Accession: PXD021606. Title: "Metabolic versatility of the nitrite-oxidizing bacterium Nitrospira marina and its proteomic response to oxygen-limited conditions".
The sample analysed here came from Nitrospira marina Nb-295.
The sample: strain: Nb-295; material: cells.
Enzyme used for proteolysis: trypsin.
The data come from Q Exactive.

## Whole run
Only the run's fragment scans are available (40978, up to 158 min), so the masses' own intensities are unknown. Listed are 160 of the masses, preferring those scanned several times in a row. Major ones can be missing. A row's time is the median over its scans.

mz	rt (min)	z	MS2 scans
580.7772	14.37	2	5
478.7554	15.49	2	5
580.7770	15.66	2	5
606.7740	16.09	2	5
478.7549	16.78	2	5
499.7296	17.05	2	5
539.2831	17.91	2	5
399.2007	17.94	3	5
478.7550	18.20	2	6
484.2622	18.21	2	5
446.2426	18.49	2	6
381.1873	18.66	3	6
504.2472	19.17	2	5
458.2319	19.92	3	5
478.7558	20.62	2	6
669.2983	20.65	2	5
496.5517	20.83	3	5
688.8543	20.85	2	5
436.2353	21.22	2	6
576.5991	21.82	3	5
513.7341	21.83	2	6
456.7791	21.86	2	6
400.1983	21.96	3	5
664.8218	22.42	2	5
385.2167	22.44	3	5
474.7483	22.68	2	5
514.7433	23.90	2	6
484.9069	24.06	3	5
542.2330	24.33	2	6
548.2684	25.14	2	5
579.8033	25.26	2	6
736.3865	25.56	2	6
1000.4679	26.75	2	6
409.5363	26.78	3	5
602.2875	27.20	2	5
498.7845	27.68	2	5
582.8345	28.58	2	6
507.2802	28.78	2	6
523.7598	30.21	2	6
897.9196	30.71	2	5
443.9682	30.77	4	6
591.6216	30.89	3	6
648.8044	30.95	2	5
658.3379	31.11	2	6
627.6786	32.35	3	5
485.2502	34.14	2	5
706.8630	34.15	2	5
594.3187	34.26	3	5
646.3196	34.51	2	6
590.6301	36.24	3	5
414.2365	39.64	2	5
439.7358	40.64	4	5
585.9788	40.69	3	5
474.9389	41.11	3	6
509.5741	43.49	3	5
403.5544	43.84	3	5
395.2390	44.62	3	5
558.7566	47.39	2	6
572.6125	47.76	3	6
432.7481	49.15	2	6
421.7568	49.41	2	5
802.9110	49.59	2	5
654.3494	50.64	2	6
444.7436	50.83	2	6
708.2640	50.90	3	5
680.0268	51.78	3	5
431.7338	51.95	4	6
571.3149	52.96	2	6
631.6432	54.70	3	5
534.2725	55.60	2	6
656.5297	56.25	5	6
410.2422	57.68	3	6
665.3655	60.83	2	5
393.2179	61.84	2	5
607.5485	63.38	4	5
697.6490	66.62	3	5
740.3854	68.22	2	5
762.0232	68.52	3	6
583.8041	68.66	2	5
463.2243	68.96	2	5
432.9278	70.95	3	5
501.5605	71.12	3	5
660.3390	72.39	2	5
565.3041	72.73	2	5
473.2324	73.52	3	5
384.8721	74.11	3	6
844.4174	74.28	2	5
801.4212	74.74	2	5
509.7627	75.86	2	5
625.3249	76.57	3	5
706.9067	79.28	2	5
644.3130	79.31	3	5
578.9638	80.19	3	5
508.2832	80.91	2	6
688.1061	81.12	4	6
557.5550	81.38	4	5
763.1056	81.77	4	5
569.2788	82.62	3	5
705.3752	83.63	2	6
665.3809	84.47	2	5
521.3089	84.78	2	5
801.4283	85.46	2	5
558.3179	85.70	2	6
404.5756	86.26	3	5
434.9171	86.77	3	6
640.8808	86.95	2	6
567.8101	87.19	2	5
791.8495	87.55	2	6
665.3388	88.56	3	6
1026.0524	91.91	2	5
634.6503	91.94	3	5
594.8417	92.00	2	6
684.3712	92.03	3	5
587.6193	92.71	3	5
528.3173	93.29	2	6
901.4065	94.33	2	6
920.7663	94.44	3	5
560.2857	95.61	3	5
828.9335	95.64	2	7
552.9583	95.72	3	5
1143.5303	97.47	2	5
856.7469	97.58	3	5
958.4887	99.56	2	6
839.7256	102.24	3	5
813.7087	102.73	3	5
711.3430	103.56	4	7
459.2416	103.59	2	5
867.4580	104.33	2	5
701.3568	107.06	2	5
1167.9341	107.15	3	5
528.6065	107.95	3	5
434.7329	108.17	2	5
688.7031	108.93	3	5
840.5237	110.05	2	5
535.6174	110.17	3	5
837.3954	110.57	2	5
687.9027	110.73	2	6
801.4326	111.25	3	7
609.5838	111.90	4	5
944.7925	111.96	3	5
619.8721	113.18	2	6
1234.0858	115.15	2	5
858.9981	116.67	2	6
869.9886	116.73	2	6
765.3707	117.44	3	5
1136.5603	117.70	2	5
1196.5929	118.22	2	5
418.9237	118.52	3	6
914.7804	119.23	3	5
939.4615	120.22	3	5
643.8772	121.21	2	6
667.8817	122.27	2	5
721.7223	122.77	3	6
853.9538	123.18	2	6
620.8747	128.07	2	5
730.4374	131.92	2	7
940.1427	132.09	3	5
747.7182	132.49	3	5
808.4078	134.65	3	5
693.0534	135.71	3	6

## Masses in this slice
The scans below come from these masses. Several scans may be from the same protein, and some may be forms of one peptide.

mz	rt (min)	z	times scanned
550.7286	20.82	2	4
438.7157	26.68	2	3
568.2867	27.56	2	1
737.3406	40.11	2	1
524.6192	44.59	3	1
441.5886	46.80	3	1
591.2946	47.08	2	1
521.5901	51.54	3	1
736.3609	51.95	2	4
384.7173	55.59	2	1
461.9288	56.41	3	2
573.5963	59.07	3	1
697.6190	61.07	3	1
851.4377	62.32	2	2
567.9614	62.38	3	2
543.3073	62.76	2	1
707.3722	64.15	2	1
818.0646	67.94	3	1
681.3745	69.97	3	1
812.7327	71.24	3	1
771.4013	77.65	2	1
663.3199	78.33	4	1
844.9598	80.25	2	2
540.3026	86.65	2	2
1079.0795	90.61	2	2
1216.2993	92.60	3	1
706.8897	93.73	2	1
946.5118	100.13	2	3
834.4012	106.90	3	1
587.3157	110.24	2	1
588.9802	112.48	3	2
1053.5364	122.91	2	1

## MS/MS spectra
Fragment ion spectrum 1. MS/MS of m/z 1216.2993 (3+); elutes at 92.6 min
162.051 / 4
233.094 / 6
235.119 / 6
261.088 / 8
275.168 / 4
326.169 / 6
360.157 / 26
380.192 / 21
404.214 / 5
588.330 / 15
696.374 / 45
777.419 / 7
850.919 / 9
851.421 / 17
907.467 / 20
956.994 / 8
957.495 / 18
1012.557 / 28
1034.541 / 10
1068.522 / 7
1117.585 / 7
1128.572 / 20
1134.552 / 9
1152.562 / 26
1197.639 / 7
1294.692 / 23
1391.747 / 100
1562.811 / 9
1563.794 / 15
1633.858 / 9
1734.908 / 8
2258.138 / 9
Ion assignments: nothing assigned
Top candidate: unknown

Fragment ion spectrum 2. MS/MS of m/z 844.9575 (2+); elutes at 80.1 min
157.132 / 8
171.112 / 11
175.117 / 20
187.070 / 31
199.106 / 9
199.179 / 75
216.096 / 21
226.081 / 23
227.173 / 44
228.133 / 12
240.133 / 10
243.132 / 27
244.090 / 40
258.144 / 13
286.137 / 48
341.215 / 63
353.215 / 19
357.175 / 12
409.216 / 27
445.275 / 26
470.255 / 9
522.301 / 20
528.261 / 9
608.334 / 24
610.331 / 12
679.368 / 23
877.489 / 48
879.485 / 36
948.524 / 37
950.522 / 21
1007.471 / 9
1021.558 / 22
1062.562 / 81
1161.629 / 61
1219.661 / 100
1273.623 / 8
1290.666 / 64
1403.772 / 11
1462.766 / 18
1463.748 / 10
Ion assignments: 445.275 y4; 608.334 y5; 679.368 y6; 879.485 y8; 950.522 y9; 1021.558 y10; 1219.661 y12; 610.331 y12^2; 227.173 b2; 341.215 b3; 470.255 b4; 258.144 y2-17; 199.179 a2; 171.112 int. GL; 199.106 int. PT; 216.096 int. NE-28; 226.081 int. NE-18; 228.133 int. IN; 244.090 int. NE; 357.175 int. INE
Top candidate: IINEPTAASLAYGLQK (0.99)
From: Chaperone protein DnaK (hscA, D8P865, Nitrospira defluvii)

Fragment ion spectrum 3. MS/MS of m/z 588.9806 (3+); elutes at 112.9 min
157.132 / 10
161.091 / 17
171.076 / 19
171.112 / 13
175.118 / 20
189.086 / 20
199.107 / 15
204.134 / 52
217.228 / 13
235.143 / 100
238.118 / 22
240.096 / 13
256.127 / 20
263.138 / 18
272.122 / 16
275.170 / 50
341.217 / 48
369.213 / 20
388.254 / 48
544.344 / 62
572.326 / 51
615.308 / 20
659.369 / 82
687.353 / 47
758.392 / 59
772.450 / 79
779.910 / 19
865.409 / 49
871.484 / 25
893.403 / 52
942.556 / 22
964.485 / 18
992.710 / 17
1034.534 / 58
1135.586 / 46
Ion assignments: 175.118 y1; 572.326 y4; 687.353 y5; 758.392 y6; 871.484 y7; 1034.534 y8; 1135.586 y9; 263.138 b2; 235.143 a2
Top candidate: VYPIGVTYLADFIHR picked at isotope +1 (0.90)
From: Radical SAM superfamily protein (NIDE0563, D8PAS8, Nitrospira defluvii)

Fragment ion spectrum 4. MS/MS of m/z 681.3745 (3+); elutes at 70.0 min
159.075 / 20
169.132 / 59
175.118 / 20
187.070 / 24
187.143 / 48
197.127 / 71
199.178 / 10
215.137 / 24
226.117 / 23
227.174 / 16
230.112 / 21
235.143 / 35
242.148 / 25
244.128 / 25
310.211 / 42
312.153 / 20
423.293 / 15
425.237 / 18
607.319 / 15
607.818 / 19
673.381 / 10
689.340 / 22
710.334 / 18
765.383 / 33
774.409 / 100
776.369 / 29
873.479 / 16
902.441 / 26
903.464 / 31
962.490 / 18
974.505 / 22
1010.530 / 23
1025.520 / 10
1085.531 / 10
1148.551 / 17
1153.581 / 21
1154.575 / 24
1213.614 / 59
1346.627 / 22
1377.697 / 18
Ion assignments: 765.383 y7; 902.441 y8; 1213.614 y11; 607.319 y11^2; 244.128 b2; 226.117 b2-18; 607.818 y11^2 isotope
Top candidate: KDPVLIYPTLHYQNGGVK (0.60)
From: L-aspartate oxidase (NSPZN2_10474, A0ABM8QGR8, Nitrospira defluvii), if the peptide is right

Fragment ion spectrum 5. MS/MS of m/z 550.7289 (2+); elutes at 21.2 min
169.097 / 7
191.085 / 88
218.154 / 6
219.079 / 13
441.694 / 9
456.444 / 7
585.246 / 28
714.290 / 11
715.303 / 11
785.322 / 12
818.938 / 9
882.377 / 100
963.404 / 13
Ion assignments: 585.246 y4; 714.290 y5; 785.322 y6; 882.377 y7; 441.694 y7^2; 219.079 b2; 191.085 a2; 169.097 int. AP
Top candidate: M(ox)APAESYC(cam)R (0.99)
From: Ferredoxin oxidoreductase (NSPZN2_10340, A0ABM8QFF9, Nitrospira defluvii)

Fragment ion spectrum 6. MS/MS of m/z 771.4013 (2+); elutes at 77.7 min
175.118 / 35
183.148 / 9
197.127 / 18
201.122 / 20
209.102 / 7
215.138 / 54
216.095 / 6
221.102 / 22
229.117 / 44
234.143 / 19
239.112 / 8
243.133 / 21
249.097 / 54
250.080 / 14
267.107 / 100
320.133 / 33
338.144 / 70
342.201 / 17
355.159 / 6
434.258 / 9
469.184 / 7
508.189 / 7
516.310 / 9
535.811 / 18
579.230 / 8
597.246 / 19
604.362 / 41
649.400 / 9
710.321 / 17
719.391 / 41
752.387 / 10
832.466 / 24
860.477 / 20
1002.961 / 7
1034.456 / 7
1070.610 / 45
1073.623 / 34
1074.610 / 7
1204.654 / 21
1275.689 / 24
Ion assignments: 234.143 y2; 434.258 y4; 604.362 y6; 719.391 y7; 832.466 y8; 1073.623 y11; 1204.654 y12; 1275.689 y13; 267.107 b2; 338.144 b3; 469.184 b4; 597.246 b6; 710.321 b7; 249.097 b2-18; 320.133 b3-18; 508.189 b5-18; 579.230 b6-18; 239.112 a2; 201.122 int. LS; 209.102 int. HA; 229.117 int. LN(deam); 342.201 int. ILN(deam)
Top candidate: EHAMGAILN(deam)GLSLSK (0.99)
From: Transketolase (tkt, A0ABN7MG16, Nitrospira defluvii)

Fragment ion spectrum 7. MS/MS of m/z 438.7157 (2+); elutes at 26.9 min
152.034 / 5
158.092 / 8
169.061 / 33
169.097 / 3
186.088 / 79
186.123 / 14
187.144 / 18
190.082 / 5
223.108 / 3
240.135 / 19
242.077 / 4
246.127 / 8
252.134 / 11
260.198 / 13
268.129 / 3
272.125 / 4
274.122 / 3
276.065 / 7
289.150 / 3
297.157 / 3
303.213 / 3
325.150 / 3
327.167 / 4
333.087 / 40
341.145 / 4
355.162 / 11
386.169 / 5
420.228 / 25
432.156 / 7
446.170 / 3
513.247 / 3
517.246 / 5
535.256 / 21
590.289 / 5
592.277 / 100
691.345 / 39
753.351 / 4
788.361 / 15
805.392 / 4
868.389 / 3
Ion assignments: 260.198 y2; 420.228 y3; 535.256 y4; 268.129 y4^2; 592.277 y5; 691.345 y6; 805.392 y7; 186.088 b2; 517.246 y4-18; 788.361 y7-17; 169.061 b2-17; 325.150 b4-17; 158.092 a2; 246.127 int. C(cam)I-28; 272.125 int. VGD; 274.122 int. C(cam)I; 276.065 int. DC(cam); 333.087 int. GDC(cam); 386.169 int. NVGD; 432.156 int. VGDC(cam); 446.170 int. GDC(cam)I
Top candidate: ANVGDC(cam)IK (0.70) / ANVGDC(cam)LK (0.30)
The I/L forms fit the peaks equally well.
From: Plastocyanin-like domain-containing protein (NITMOv2_4529, A0A0K2GIY6, Nitrospira moscoviensis)

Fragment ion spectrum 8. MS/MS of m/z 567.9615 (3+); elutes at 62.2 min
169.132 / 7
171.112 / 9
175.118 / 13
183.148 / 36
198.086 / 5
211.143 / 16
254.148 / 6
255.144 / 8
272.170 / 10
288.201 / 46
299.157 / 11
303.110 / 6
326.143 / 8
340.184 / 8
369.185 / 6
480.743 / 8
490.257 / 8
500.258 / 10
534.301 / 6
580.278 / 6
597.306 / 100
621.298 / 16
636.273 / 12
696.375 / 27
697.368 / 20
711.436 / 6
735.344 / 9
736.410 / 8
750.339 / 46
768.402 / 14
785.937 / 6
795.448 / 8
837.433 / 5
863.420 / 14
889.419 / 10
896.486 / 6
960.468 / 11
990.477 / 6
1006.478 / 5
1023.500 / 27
Ion assignments: 175.118 y1; 272.170 y2; 500.258 y4; 597.306 y5; 299.157 y5^2; 696.375 y6; 795.448 y7; 896.486 y8; 636.273 b6; 735.344 b7; 255.144 y2-17; 369.185 y3-17; 580.278 y5-17; 889.419 b9-18; 171.112 int. VA; 326.143 int. PNN
Top candidate: LAGC(cam)AYVATVVPNNPR (0.99)
From: 2-oxoacid:ferredoxin oxidoreductase beta subunit (forB, A0A0K2GBJ6, Nitrospira moscoviensis)

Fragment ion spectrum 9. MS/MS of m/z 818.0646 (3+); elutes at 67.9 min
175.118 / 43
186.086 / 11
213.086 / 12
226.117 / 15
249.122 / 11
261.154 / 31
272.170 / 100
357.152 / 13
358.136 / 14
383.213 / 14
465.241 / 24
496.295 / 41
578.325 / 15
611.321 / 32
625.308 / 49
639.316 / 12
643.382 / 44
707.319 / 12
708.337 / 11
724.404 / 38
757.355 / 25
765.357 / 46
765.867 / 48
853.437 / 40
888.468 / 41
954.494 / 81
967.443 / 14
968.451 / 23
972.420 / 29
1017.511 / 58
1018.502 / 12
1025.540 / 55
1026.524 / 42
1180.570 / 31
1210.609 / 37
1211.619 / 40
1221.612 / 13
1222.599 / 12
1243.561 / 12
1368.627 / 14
Ion assignments: 175.118 y1; 383.213 y3; 496.295 y4; 611.321 y5; 724.404 y6; 954.494 y8; 1025.540 y9; 1210.609 y11; 625.308 b5; 967.443 b9; 1211.619 y11 isotope
Top candidate: VM(ox)IHQPMGGFQGQATEIDIHAR (0.95)
From: ATP-dependent Clp protease proteolytic subunit (clpP, D8P9Y3, Nitrospira defluvii)

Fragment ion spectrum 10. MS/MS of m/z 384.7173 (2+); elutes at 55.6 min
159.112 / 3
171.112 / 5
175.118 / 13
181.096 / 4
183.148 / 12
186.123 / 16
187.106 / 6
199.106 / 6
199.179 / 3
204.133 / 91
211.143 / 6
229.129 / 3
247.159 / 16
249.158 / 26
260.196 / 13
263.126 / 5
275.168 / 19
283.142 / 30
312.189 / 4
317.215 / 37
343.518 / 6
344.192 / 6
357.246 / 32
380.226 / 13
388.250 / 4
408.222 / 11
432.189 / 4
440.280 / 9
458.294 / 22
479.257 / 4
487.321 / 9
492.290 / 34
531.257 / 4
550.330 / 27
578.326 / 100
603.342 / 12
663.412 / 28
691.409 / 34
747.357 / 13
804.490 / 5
Ion assignments: nothing assigned
Top candidate: no confident match

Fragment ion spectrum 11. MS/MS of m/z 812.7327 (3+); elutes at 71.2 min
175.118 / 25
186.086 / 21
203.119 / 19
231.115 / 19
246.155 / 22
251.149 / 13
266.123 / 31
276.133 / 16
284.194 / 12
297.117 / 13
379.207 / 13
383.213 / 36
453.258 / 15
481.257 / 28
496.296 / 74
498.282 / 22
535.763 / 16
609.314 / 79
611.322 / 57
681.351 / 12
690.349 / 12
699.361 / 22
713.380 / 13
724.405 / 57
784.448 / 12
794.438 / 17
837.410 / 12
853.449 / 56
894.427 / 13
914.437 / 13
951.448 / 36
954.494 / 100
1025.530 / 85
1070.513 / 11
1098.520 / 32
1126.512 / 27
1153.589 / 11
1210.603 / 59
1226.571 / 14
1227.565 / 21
Compared with scan 9, the neutral mass is about 16.00 Da lighter. Shared peaks include that scan's y1, y3, y4, y5, y6, y8, y9 and y11. Shifted by that mass: that scan's b5 to 609.314, b9 to 951.448.
Ion assignments: 175.118 y1; 246.155 y2; 383.213 y3; 496.296 y4; 611.322 y5; 724.405 y6; 853.449 y7; 954.494 y8; 1025.530 y9; 1153.589 y10; 1210.603 y11; 914.437 y17^2; 231.115 b2; 481.257 b4; 609.314 b5; 837.410 b7; 894.427 b8; 951.448 b9; 1098.520 b10; 1226.571 b11; 203.119 a2; 453.258 a4; 186.086 int. QG; 251.149 int. IH; 266.123 int. HQ; 276.133 int. FQ; 379.207 int. IHQ; 1227.565 b11 isotope
Top candidate: VMIHQPMGGFQGQATEIDIHAR (0.99)
From: ATP-dependent Clp protease proteolytic subunit (clpP, D8P9Y3, Nitrospira defluvii)

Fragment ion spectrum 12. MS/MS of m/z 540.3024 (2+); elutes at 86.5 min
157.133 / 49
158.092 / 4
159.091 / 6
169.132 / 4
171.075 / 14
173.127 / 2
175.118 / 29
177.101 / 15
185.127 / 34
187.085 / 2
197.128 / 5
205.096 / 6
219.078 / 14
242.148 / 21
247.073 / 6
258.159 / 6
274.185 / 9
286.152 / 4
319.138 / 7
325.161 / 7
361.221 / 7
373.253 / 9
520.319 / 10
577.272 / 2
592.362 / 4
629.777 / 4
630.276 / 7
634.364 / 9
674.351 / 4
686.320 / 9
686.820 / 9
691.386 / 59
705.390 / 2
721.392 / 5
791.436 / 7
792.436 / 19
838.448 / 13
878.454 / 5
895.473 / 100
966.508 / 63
Ion assignments: 175.118 y1; 274.185 y2; 373.253 y3; 520.319 y4; 634.364 y5; 691.386 y6; 838.448 y7; 895.473 y8; 966.508 y9; 185.127 b2; 242.148 b3; 158.092 y1-17; 674.351 y6-17; 878.454 y8-17; 157.133 a2; 177.101 int. GF-28; 205.096 int. GF; 319.138 int. FGN
Top candidate: IAGFGNFVVR (0.99)
From: Integration host factor subunit alpha (ihfA, A0A0K2GJN3, Nitrospira moscoviensis)

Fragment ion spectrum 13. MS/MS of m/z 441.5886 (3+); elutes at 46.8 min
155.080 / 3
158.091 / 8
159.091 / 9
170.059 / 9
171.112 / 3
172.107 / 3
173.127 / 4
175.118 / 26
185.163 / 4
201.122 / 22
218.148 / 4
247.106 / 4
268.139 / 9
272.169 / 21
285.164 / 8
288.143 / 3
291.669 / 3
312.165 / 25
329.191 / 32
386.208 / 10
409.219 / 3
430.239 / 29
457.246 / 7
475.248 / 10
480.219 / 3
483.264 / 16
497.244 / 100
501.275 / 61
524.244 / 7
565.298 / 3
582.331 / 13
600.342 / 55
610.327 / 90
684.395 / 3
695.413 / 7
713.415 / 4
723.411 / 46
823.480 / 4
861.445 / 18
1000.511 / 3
Ion assignments: 175.118 y1; 329.191 y3; 430.239 y4; 501.275 y5; 600.342 y6; 285.164 b2; 497.244 b4; 610.327 b5; 723.411 b6; 158.091 y1-17; 312.165 y3-17; 483.264 y5-18; 582.331 y6-18; 291.669 y6-18^2; 695.413 y7-18; 268.139 b2-17; 480.219 b4-17; 155.080 int. PG; 171.112 int. VA
Top candidate: QRPDIIVATPGR (0.99)
From: DEAD-box ATP-dependent RNA helicase RhpA (rhlE, B3U4Q3, Nitrospira defluvii)

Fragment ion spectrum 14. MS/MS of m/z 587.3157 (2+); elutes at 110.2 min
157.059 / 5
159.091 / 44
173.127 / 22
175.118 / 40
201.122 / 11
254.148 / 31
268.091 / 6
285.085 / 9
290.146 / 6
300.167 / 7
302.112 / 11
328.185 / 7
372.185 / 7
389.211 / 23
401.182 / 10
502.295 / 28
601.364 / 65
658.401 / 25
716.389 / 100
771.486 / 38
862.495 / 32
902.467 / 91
Ion assignments: 175.118 y1; 290.146 y2; 389.211 y3; 502.295 y4; 601.364 y5; 716.389 y6; 902.467 y7; 372.185 y3-17; 254.148 b3-18; 173.127 int. SI-28; 201.122 int. SI; 300.167 int. IW; 302.112 int. WD; 328.185 int. DVI; 401.182 int. WDV; 159.091 imm W
Top candidate: ASIWDVIVDR (0.99)
From: N-acetyltransferase, GCN5-related (NIDE0382, D8PAA1, Nitrospira defluvii)

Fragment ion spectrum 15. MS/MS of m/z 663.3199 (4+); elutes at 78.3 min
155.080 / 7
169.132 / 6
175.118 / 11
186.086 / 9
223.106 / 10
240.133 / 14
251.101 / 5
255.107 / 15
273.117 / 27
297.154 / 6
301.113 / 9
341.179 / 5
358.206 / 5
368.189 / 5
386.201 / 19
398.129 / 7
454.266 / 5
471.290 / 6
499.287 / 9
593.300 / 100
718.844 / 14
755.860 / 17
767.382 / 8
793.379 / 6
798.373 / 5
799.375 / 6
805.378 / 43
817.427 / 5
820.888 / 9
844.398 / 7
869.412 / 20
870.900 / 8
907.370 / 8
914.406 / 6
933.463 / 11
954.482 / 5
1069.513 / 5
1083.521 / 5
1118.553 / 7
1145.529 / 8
Ion assignments: 175.118 y1; 368.189 y5^2; 718.844 y12^2; 820.888 y14^2; 870.900 b15-17^2
Top candidate: MP(ox)GFYERLGFSAKEQTGM(cam)VWSR (0.15) / M(ox)PGFYERLGFSAKEQTGM(cam)VWSR (0.10) / M(ox)PGFYERLGFSAK(cam)EQTGMVWSR (0.05)
The fragments leave the site open.
From: N-acetyltransferase, GCN5-related (NIDE0382, D8PAA1, Nitrospira defluvii), if the peptide is right

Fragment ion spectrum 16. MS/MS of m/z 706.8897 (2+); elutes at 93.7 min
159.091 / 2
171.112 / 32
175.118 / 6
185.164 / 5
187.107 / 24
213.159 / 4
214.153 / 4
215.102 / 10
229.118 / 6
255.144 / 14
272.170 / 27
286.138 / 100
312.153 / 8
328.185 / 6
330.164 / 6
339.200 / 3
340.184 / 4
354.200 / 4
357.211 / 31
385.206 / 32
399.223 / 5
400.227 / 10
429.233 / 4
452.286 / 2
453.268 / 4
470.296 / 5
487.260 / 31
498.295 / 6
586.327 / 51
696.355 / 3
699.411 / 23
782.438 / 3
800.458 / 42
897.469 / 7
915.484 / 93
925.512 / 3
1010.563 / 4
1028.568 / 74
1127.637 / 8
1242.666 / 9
Ion assignments: 175.118 y1; 800.458 y6; 1028.568 y8; 1127.637 y9; 1242.666 y10; 171.112 b2; 286.138 b3; 385.206 b4; 1010.563 y8-18; 357.211 a4; 187.107 int. DV-28; 215.102 int. DV; 229.118 int. LD; 312.153 int. DVP; 328.185 int. LDV
Top candidate: GLDVPMLERLNR (0.40)
From: Thymidylate kinase (tmk, A0ABM8RD72, Nitrospira defluvii), if the peptide is right

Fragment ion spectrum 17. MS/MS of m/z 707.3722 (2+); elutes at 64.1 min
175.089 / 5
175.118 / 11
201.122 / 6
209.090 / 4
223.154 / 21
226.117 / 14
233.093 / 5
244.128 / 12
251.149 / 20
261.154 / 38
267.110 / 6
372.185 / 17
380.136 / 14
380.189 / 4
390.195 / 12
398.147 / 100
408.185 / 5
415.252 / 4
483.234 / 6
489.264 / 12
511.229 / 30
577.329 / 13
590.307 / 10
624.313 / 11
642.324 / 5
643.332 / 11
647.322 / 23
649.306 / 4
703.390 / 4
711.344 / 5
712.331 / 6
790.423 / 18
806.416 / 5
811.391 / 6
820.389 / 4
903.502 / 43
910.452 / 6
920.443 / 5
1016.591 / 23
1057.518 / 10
Ion assignments: nothing assigned
Top candidate: unassigned

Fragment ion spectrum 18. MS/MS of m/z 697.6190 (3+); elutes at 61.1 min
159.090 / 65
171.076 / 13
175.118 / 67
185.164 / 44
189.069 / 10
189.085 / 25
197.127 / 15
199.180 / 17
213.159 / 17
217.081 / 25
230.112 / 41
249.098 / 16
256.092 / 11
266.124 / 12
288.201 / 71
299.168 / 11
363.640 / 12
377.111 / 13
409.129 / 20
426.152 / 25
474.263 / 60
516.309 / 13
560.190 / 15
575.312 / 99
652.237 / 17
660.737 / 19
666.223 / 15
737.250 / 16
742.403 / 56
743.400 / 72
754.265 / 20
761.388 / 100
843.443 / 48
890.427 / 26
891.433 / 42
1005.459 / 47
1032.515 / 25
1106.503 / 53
Ion assignments: 175.118 y1; 288.201 y2; 474.263 y4; 575.312 y5; 761.388 y6; 890.427 y7; 1005.459 y8; 1106.503 y9; 266.124 b2; 426.152 b3; 754.265 b6; 249.098 b2-17; 409.129 b3-17; 737.250 b6-17; 189.085 int. TD-28; 217.081 int. TD; 377.111 int. C(cam)TD; 560.190 int. PC(cam)AAC(cam); 159.090 imm W
Top candidate: QHC(cam)PC(cam)AAC(cam)TDEWTGELR (0.99)
From: GBBH-like_N domain-containing protein (NSPZN2_20040, A0ABN7LF81, Nitrospira defluvii)

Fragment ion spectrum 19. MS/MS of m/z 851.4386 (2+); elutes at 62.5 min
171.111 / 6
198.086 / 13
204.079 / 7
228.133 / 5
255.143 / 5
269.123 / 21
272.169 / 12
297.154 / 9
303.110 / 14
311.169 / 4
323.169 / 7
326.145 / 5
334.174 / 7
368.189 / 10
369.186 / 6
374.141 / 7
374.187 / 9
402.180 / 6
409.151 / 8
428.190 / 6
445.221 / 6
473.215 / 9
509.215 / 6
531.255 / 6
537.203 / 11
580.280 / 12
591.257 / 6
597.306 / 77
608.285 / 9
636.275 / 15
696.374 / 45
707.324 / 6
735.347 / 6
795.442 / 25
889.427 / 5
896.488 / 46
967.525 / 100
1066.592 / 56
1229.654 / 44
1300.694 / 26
Same neutral mass as scan 8, at another charge and at about the same time. Shared peaks include that scan's b6, b7, y2, y5, y6, y7 and y8.
Ion assignments: 272.169 y2; 597.306 y5; 696.374 y6; 795.442 y7; 896.488 y8; 967.525 y9; 1066.592 y10; 1229.654 y11; 1300.694 y12; 402.180 b4; 473.215 b5; 636.275 b6; 735.347 b7; 255.143 y2-17; 369.186 y3-17; 580.280 y5-17; 445.221 a5; 608.285 a6; 171.111 int. VA; 311.169 int. VPN; 326.145 int. PNN; 334.174 int. AYV
Top candidate: LAGC(cam)AYVATVVPNNPR (0.99)
From: 2-oxoacid:ferredoxin oxidoreductase beta subunit (forB, A0A0K2GBJ6, Nitrospira moscoviensis)

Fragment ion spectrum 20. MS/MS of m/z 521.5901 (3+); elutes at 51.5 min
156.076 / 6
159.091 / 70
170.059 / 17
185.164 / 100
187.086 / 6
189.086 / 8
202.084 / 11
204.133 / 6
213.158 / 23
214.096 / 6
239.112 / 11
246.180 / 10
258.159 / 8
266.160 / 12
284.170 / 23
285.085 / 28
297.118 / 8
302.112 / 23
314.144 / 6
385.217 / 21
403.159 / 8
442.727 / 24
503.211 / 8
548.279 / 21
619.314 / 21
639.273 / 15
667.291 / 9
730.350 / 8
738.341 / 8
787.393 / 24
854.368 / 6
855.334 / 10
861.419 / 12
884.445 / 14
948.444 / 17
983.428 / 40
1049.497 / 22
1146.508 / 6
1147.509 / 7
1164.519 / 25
Ion assignments: 284.170 y2; 385.217 y3; 548.279 y4; 619.314 y5; 861.419 y7; 948.444 y8; 1049.497 y9; 1164.519 y10; 213.158 b2; 266.160 y2-18; 730.350 y6-17; 1146.508 y10-18; 667.291 y11-17^2; 185.164 a2; 189.086 int. TS; 239.112 int. TH; 302.112 int. WD; 314.144 int. NQA; 403.159 int. WDT; 159.091 imm W; 1147.509 y10-18 isotope
Top candidate: IVWDTSNQAYTHK (0.99)
From: 1-deoxy-D-xylulose-5-phosphate synthase (dxs, D8PBM6, Nitrospira defluvii)

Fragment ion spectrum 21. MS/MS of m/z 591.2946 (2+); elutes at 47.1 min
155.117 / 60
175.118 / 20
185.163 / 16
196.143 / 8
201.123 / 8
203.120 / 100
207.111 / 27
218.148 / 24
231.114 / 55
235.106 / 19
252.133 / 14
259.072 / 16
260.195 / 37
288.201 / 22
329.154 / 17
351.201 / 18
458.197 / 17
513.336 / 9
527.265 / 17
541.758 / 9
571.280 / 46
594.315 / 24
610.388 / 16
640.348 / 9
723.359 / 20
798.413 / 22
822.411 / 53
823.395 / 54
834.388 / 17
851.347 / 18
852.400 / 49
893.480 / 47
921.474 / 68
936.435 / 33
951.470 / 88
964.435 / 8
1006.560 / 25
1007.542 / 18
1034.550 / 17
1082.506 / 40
Ion assignments: 218.148 y2; 723.359 y7; 852.400 y8; 951.470 y9; 1082.506 y10; 541.758 y10^2; 231.114 b2; 851.347 b8; 964.435 b9; 201.123 y2-17; 834.388 y8-18; 203.120 a2; 936.435 a9
Top candidate: VMVEEGPSIAK with a sodium ion in place of a proton (+21.982 Da); the site is not settled (0.90)
From: L-aspartate oxidase (NSPZN2_10474, A0ABM8QGR8, Nitrospira defluvii)

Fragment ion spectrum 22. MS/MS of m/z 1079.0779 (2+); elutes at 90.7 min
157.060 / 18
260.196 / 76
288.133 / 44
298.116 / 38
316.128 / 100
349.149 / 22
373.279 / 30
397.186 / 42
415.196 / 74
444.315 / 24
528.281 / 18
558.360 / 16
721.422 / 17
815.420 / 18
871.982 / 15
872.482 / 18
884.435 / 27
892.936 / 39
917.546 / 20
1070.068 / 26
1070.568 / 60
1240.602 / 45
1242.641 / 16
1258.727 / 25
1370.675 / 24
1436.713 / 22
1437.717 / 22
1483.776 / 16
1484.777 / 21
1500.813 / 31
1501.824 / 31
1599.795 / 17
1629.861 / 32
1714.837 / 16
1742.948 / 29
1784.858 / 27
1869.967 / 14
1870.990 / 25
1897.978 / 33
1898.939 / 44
Ion assignments: 260.196 y2; 373.279 y3; 444.315 y4; 558.360 y5; 721.422 y6; 917.546 y8; 1258.727 y11; 1500.813 y13; 1629.861 y14; 1742.948 y15; 871.982 y15^2; 316.128 b2; 415.196 b3; 528.281 b4; 1240.602 b10; 1436.713 b12; 1599.795 b13; 1784.858 b15; 892.936 b15^2; 1483.776 y13-17; 298.116 b2-18; 397.186 b3-18; 884.435 b15-17^2; 288.133 a2; 1070.068 prec-18^2; 1070.568 prec-17^2; 349.149 int. YNA; 872.482 y15^2 isotope; 1437.717 b12 isotope; 1484.777 y13-17 isotope; 1501.824 y13 isotope
Top candidate: EWVLENQANRPVYNALLK (0.99)
From: Ketol-acid reductoisomerase (NADP(+)) (ilvC, D8PC02, Nitrospira defluvii)

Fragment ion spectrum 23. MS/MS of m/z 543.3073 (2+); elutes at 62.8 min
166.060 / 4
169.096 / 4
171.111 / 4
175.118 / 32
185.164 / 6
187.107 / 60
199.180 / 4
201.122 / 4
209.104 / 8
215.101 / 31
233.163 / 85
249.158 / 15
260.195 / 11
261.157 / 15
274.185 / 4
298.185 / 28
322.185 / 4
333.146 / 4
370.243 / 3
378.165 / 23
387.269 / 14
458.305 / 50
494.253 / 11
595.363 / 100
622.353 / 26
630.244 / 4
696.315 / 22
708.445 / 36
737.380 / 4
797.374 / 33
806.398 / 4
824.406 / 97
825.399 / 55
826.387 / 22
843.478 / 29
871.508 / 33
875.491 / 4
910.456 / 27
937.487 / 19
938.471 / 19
Ion assignments: 175.118 y1; 274.185 y2; 387.269 y3; 458.305 y4; 595.363 y5; 298.185 y5^2; 708.445 y6; 871.508 y7; 215.101 b2; 378.165 b3; 370.243 y3-17; 187.107 a2; 209.104 int. HA; 322.185 int. IHA
Top candidate: DVYIHALVR (0.99)
From: Valine--tRNA ligase (valS, A0ABM8R2G2, Nitrospira defluvii)

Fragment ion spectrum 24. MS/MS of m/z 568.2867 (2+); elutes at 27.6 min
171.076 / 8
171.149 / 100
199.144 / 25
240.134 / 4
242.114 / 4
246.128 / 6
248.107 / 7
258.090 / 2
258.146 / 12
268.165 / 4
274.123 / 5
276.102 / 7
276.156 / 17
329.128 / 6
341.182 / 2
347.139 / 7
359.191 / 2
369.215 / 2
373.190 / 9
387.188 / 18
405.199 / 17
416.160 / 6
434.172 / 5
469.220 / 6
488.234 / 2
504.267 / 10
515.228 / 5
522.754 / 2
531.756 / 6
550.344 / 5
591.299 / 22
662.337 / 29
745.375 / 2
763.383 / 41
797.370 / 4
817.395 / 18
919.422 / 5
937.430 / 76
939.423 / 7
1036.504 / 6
Ion assignments: 276.156 y2; 405.199 y3; 504.267 y4; 591.299 y5; 662.337 y6; 763.383 y7; 1036.504 y9; 373.190 b3; 258.146 y2-18; 387.188 y3-18; 745.375 y7-18; 359.191 int. TASV
Top candidate: VIC(cam)TASVEEK (0.99)
From: Ribonuclease PH (rph, A0A0K2GCU8, Nitrospira moscoviensis)

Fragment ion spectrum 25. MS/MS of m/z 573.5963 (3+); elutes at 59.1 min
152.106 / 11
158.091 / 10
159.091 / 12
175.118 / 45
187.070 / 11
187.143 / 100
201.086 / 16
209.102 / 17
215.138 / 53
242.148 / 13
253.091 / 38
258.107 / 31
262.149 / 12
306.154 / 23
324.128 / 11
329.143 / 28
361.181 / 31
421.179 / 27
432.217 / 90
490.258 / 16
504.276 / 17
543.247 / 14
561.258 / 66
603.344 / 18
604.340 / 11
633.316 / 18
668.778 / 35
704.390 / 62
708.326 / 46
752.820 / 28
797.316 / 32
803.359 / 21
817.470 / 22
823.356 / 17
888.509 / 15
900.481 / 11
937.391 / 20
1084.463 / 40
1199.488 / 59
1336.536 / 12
Ion assignments: 175.118 y1; 361.181 y3; 432.217 y4; 561.258 y5; 708.326 y6; 823.356 y7; 937.391 y8; 1084.463 y9; 1199.488 y10; 1336.536 y11; 668.778 y11^2; 752.820 y13^2; 215.138 b2; 158.091 y1-17; 543.247 y5-18; 187.143 a2; 187.070 int. GE; 201.086 int. EA; 209.102 int. AH; 253.091 int. HD; 258.107 int. EAG; 306.154 int. PAH; 324.128 int. AHD; 421.179 int. PAHD
Top candidate: ITPAHDFNDFEAGER (0.99)
From: Valine--tRNA ligase (valS, A0ABM8R2G2, Nitrospira defluvii)

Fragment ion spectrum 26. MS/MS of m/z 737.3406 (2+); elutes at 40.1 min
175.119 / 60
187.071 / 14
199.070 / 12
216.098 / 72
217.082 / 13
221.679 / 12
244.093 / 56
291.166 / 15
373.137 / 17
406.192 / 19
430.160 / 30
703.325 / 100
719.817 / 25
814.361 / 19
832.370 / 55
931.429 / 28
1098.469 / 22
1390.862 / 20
Ion assignments: nothing assigned
Top candidate: unknown

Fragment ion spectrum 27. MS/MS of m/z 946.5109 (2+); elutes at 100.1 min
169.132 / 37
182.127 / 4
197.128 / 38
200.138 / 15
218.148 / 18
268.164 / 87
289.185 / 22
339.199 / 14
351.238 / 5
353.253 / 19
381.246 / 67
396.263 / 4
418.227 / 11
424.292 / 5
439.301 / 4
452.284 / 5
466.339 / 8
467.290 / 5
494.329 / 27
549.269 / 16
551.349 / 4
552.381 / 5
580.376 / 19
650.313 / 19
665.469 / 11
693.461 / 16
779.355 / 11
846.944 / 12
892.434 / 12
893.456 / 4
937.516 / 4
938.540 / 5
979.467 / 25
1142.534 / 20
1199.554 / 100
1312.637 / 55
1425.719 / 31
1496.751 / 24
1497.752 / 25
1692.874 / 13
Ion assignments: nothing assigned
Top candidate: no reliable match

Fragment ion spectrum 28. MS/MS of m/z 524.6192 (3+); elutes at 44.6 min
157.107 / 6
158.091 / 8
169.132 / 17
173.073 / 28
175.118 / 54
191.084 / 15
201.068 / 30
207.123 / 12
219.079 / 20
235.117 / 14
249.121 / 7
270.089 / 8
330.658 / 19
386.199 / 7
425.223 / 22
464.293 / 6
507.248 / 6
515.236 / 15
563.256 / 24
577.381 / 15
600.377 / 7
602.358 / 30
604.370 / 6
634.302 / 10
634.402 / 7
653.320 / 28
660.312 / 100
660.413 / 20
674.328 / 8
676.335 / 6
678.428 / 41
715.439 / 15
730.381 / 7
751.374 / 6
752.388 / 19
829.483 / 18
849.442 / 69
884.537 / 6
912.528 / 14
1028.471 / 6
Ion assignments: 175.118 y1; 563.256 y5; 660.312 y6; 330.658 y6^2; 464.293 b4; 577.381 b5; 678.428 b6; 912.528 b8; 157.107 y1-18; 158.091 y1-17; 660.413 b6-18; 884.537 a8
Top candidate: RPPIITPHPGEMAR (0.90)
From: Bifunctional NAD(P)H-hydrate repair enzyme (nnr, A0ABM8QV62, Nitrospira defluvii)

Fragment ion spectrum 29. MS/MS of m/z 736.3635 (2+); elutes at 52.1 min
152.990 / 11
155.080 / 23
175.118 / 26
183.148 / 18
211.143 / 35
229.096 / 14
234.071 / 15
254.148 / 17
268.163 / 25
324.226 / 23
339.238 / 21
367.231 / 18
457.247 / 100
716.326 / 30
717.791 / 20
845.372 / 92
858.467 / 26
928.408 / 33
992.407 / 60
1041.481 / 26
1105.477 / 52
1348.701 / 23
Ion assignments: nothing assigned
Top candidate: unknown

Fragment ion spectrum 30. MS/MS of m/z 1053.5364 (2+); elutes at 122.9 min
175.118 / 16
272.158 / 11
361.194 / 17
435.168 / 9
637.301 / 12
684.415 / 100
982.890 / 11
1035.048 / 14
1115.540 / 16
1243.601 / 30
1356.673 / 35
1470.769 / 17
Ion assignments: 175.118 y1; 361.194 y2; 684.415 y5; 1115.540 y9; 1243.601 y10; 1356.673 y11; 272.158 b3; 637.301 b6
Top candidate: IASMSFLLQNSDDPIIWR (0.90)
From: Iron-sulfur cluster carrier protein (NSPZN2_30009, A0ABM8RE17, Nitrospira defluvii)

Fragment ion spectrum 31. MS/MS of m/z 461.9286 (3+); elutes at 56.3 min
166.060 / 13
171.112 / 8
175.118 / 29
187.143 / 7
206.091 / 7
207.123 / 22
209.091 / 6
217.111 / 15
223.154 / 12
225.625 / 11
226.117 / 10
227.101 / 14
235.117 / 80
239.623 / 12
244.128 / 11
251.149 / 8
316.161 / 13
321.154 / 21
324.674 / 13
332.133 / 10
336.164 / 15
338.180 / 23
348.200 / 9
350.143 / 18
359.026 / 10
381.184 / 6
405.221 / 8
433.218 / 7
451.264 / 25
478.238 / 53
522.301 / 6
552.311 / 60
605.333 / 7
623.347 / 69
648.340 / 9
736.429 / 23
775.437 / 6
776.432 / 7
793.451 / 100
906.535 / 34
Ion assignments: 175.118 y1; 338.180 y2; 451.264 y3; 552.311 y4; 623.347 y5; 736.429 y6; 793.451 y7; 906.535 y8; 522.301 y9^2; 244.128 b2; 478.238 b4; 239.623 b4^2; 648.340 b6; 324.674 b6^2; 605.333 b11^2; 321.154 y2-17; 775.437 y7-18; 776.432 y7-17; 226.117 b2-18; 227.101 b2-17; 316.161 b6-17^2; 171.112 int. LG; 207.123 int. PH-28; 223.154 int. HL-28; 235.117 int. PH; 251.149 int. HL; 348.200 int. PHL; 350.143 int. DPH; 405.221 int. PHLG
Top candidate: KDPHLGLATIYR (0.99)
From: Ferric uptake regulation protein (fur, A0A0K2G8T7, Nitrospira moscoviensis)

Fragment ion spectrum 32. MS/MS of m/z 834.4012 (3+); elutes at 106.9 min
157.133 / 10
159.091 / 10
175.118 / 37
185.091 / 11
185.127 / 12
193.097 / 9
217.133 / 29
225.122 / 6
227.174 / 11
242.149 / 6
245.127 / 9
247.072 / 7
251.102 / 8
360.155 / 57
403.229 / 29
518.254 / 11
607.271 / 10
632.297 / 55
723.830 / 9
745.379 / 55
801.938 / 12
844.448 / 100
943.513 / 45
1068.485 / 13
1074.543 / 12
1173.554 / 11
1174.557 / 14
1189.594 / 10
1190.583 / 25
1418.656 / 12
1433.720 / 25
Ion assignments: 175.118 y1; 403.229 y3; 518.254 y4; 632.297 y5; 745.379 y6; 844.448 y7; 943.513 y8; 1074.543 y9; 1189.594 y10; 1433.720 y12; 607.271 b5; 1068.485 b10; 193.097 a2; 217.133 int. PF-28; 245.127 int. PF; 247.072 int. DM; 360.155 int. PFD
Top candidate: GYKEEGTTTTPFDMVVLNDLDR (0.99)
From: Probable phosphoketolase (NSPZN2_30244, A0ABN7LLK0, Nitrospira defluvii)

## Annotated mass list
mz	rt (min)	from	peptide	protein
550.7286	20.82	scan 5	M(ox)APAESYC(cam)R	Ferredoxin oxidoreductase (A0ABM8QFF9)
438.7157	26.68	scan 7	ANVGDC(cam)IK (I or L uncertain)	Plastocyanin-like domain-containing protein (A0A0K2GIY6)
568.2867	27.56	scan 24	VIC(cam)TASVEEK	rph
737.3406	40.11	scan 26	unknown	-
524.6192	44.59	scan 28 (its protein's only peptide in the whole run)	RPPIITPHPGEMAR	nnr (rests on one peptide)
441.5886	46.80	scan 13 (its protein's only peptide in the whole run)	QRPDIIVATPGR	rhlE (rests on one peptide)
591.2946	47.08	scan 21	VMVEEGPSIAK with a sodium ion in place of a proton (+21.982 Da); the site is not settled	L-aspartate oxidase (A0ABM8QGR8)
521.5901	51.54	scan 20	IVWDTSNQAYTHK	dxs
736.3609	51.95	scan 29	unknown	-
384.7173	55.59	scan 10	unknown	-
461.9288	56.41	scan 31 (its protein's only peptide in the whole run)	KDPHLGLATIYR	fur (rests on one peptide)
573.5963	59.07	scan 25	ITPAHDFNDFEAGER	valS
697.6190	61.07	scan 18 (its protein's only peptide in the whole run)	QHC(cam)PC(cam)AAC(cam)TDEWTGELR	GBBH-like_N domain-containing protein (A0ABN7LF81) (rests on one peptide)
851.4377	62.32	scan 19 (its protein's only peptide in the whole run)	LAGC(cam)AYVATVVPNNPR	forB (rests on one peptide)
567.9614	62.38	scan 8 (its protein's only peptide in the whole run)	LAGC(cam)AYVATVVPNNPR	forB (rests on one peptide)
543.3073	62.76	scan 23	DVYIHALVR	valS
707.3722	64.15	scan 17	unknown	-
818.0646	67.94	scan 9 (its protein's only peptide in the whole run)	VM(ox)IHQPMGGFQGQATEIDIHAR	clpP (rests on one peptide)
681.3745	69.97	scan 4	KDPVLIYPTLHYQNGGVK (uncertain)	L-aspartate oxidase (A0ABM8QGR8), if the peptide is right
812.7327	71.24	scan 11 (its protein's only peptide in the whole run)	VMIHQPMGGFQGQATEIDIHAR	clpP (rests on one peptide)
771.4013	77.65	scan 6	EHAMGAILN(deam)GLSLSK	tkt
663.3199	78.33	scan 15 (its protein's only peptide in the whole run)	MP(ox)GFYERLGFSAKEQTGM(cam)VWSR (only a guess)	N-acetyltransferase, GCN5-related (D8PAA1), if the peptide is right (rests on one peptide)
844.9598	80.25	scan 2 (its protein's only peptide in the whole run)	IINEPTAASLAYGLQK	hscA (rests on one peptide)
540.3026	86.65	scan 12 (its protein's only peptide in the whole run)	IAGFGNFVVR	ihfA (rests on one peptide)
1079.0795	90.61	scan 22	EWVLENQANRPVYNALLK	ilvC
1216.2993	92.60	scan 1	unknown	-
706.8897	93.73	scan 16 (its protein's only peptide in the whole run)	GLDVPMLERLNR (only a guess)	tmk, if the peptide is right (rests on one peptide)
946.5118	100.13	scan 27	unknown	-
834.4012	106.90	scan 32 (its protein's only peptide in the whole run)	GYKEEGTTTTPFDMVVLNDLDR	Probable phosphoketolase (A0ABN7LLK0) (rests on one peptide)
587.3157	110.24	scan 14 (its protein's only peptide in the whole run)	ASIWDVIVDR	N-acetyltransferase, GCN5-related (D8PAA1) (rests on one peptide)
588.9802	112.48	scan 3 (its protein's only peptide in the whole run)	VYPIGVTYLADFIHR picked at isotope +1	Radical SAM superfamily protein (D8PAS8) (rests on one peptide)
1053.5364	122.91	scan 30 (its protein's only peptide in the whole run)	IASMSFLLQNSDDPIIWR	Iron-sulfur cluster carrier protein (A0ABM8RE17) (rests on one peptide)

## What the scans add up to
- Scans 23 and 25: 2 peptides of Valine--tRNA ligase (valS, A0ABM8R2G2, Nitrospira defluvii). These scans cover residues 278-292 and 541-549 of its 920 residues.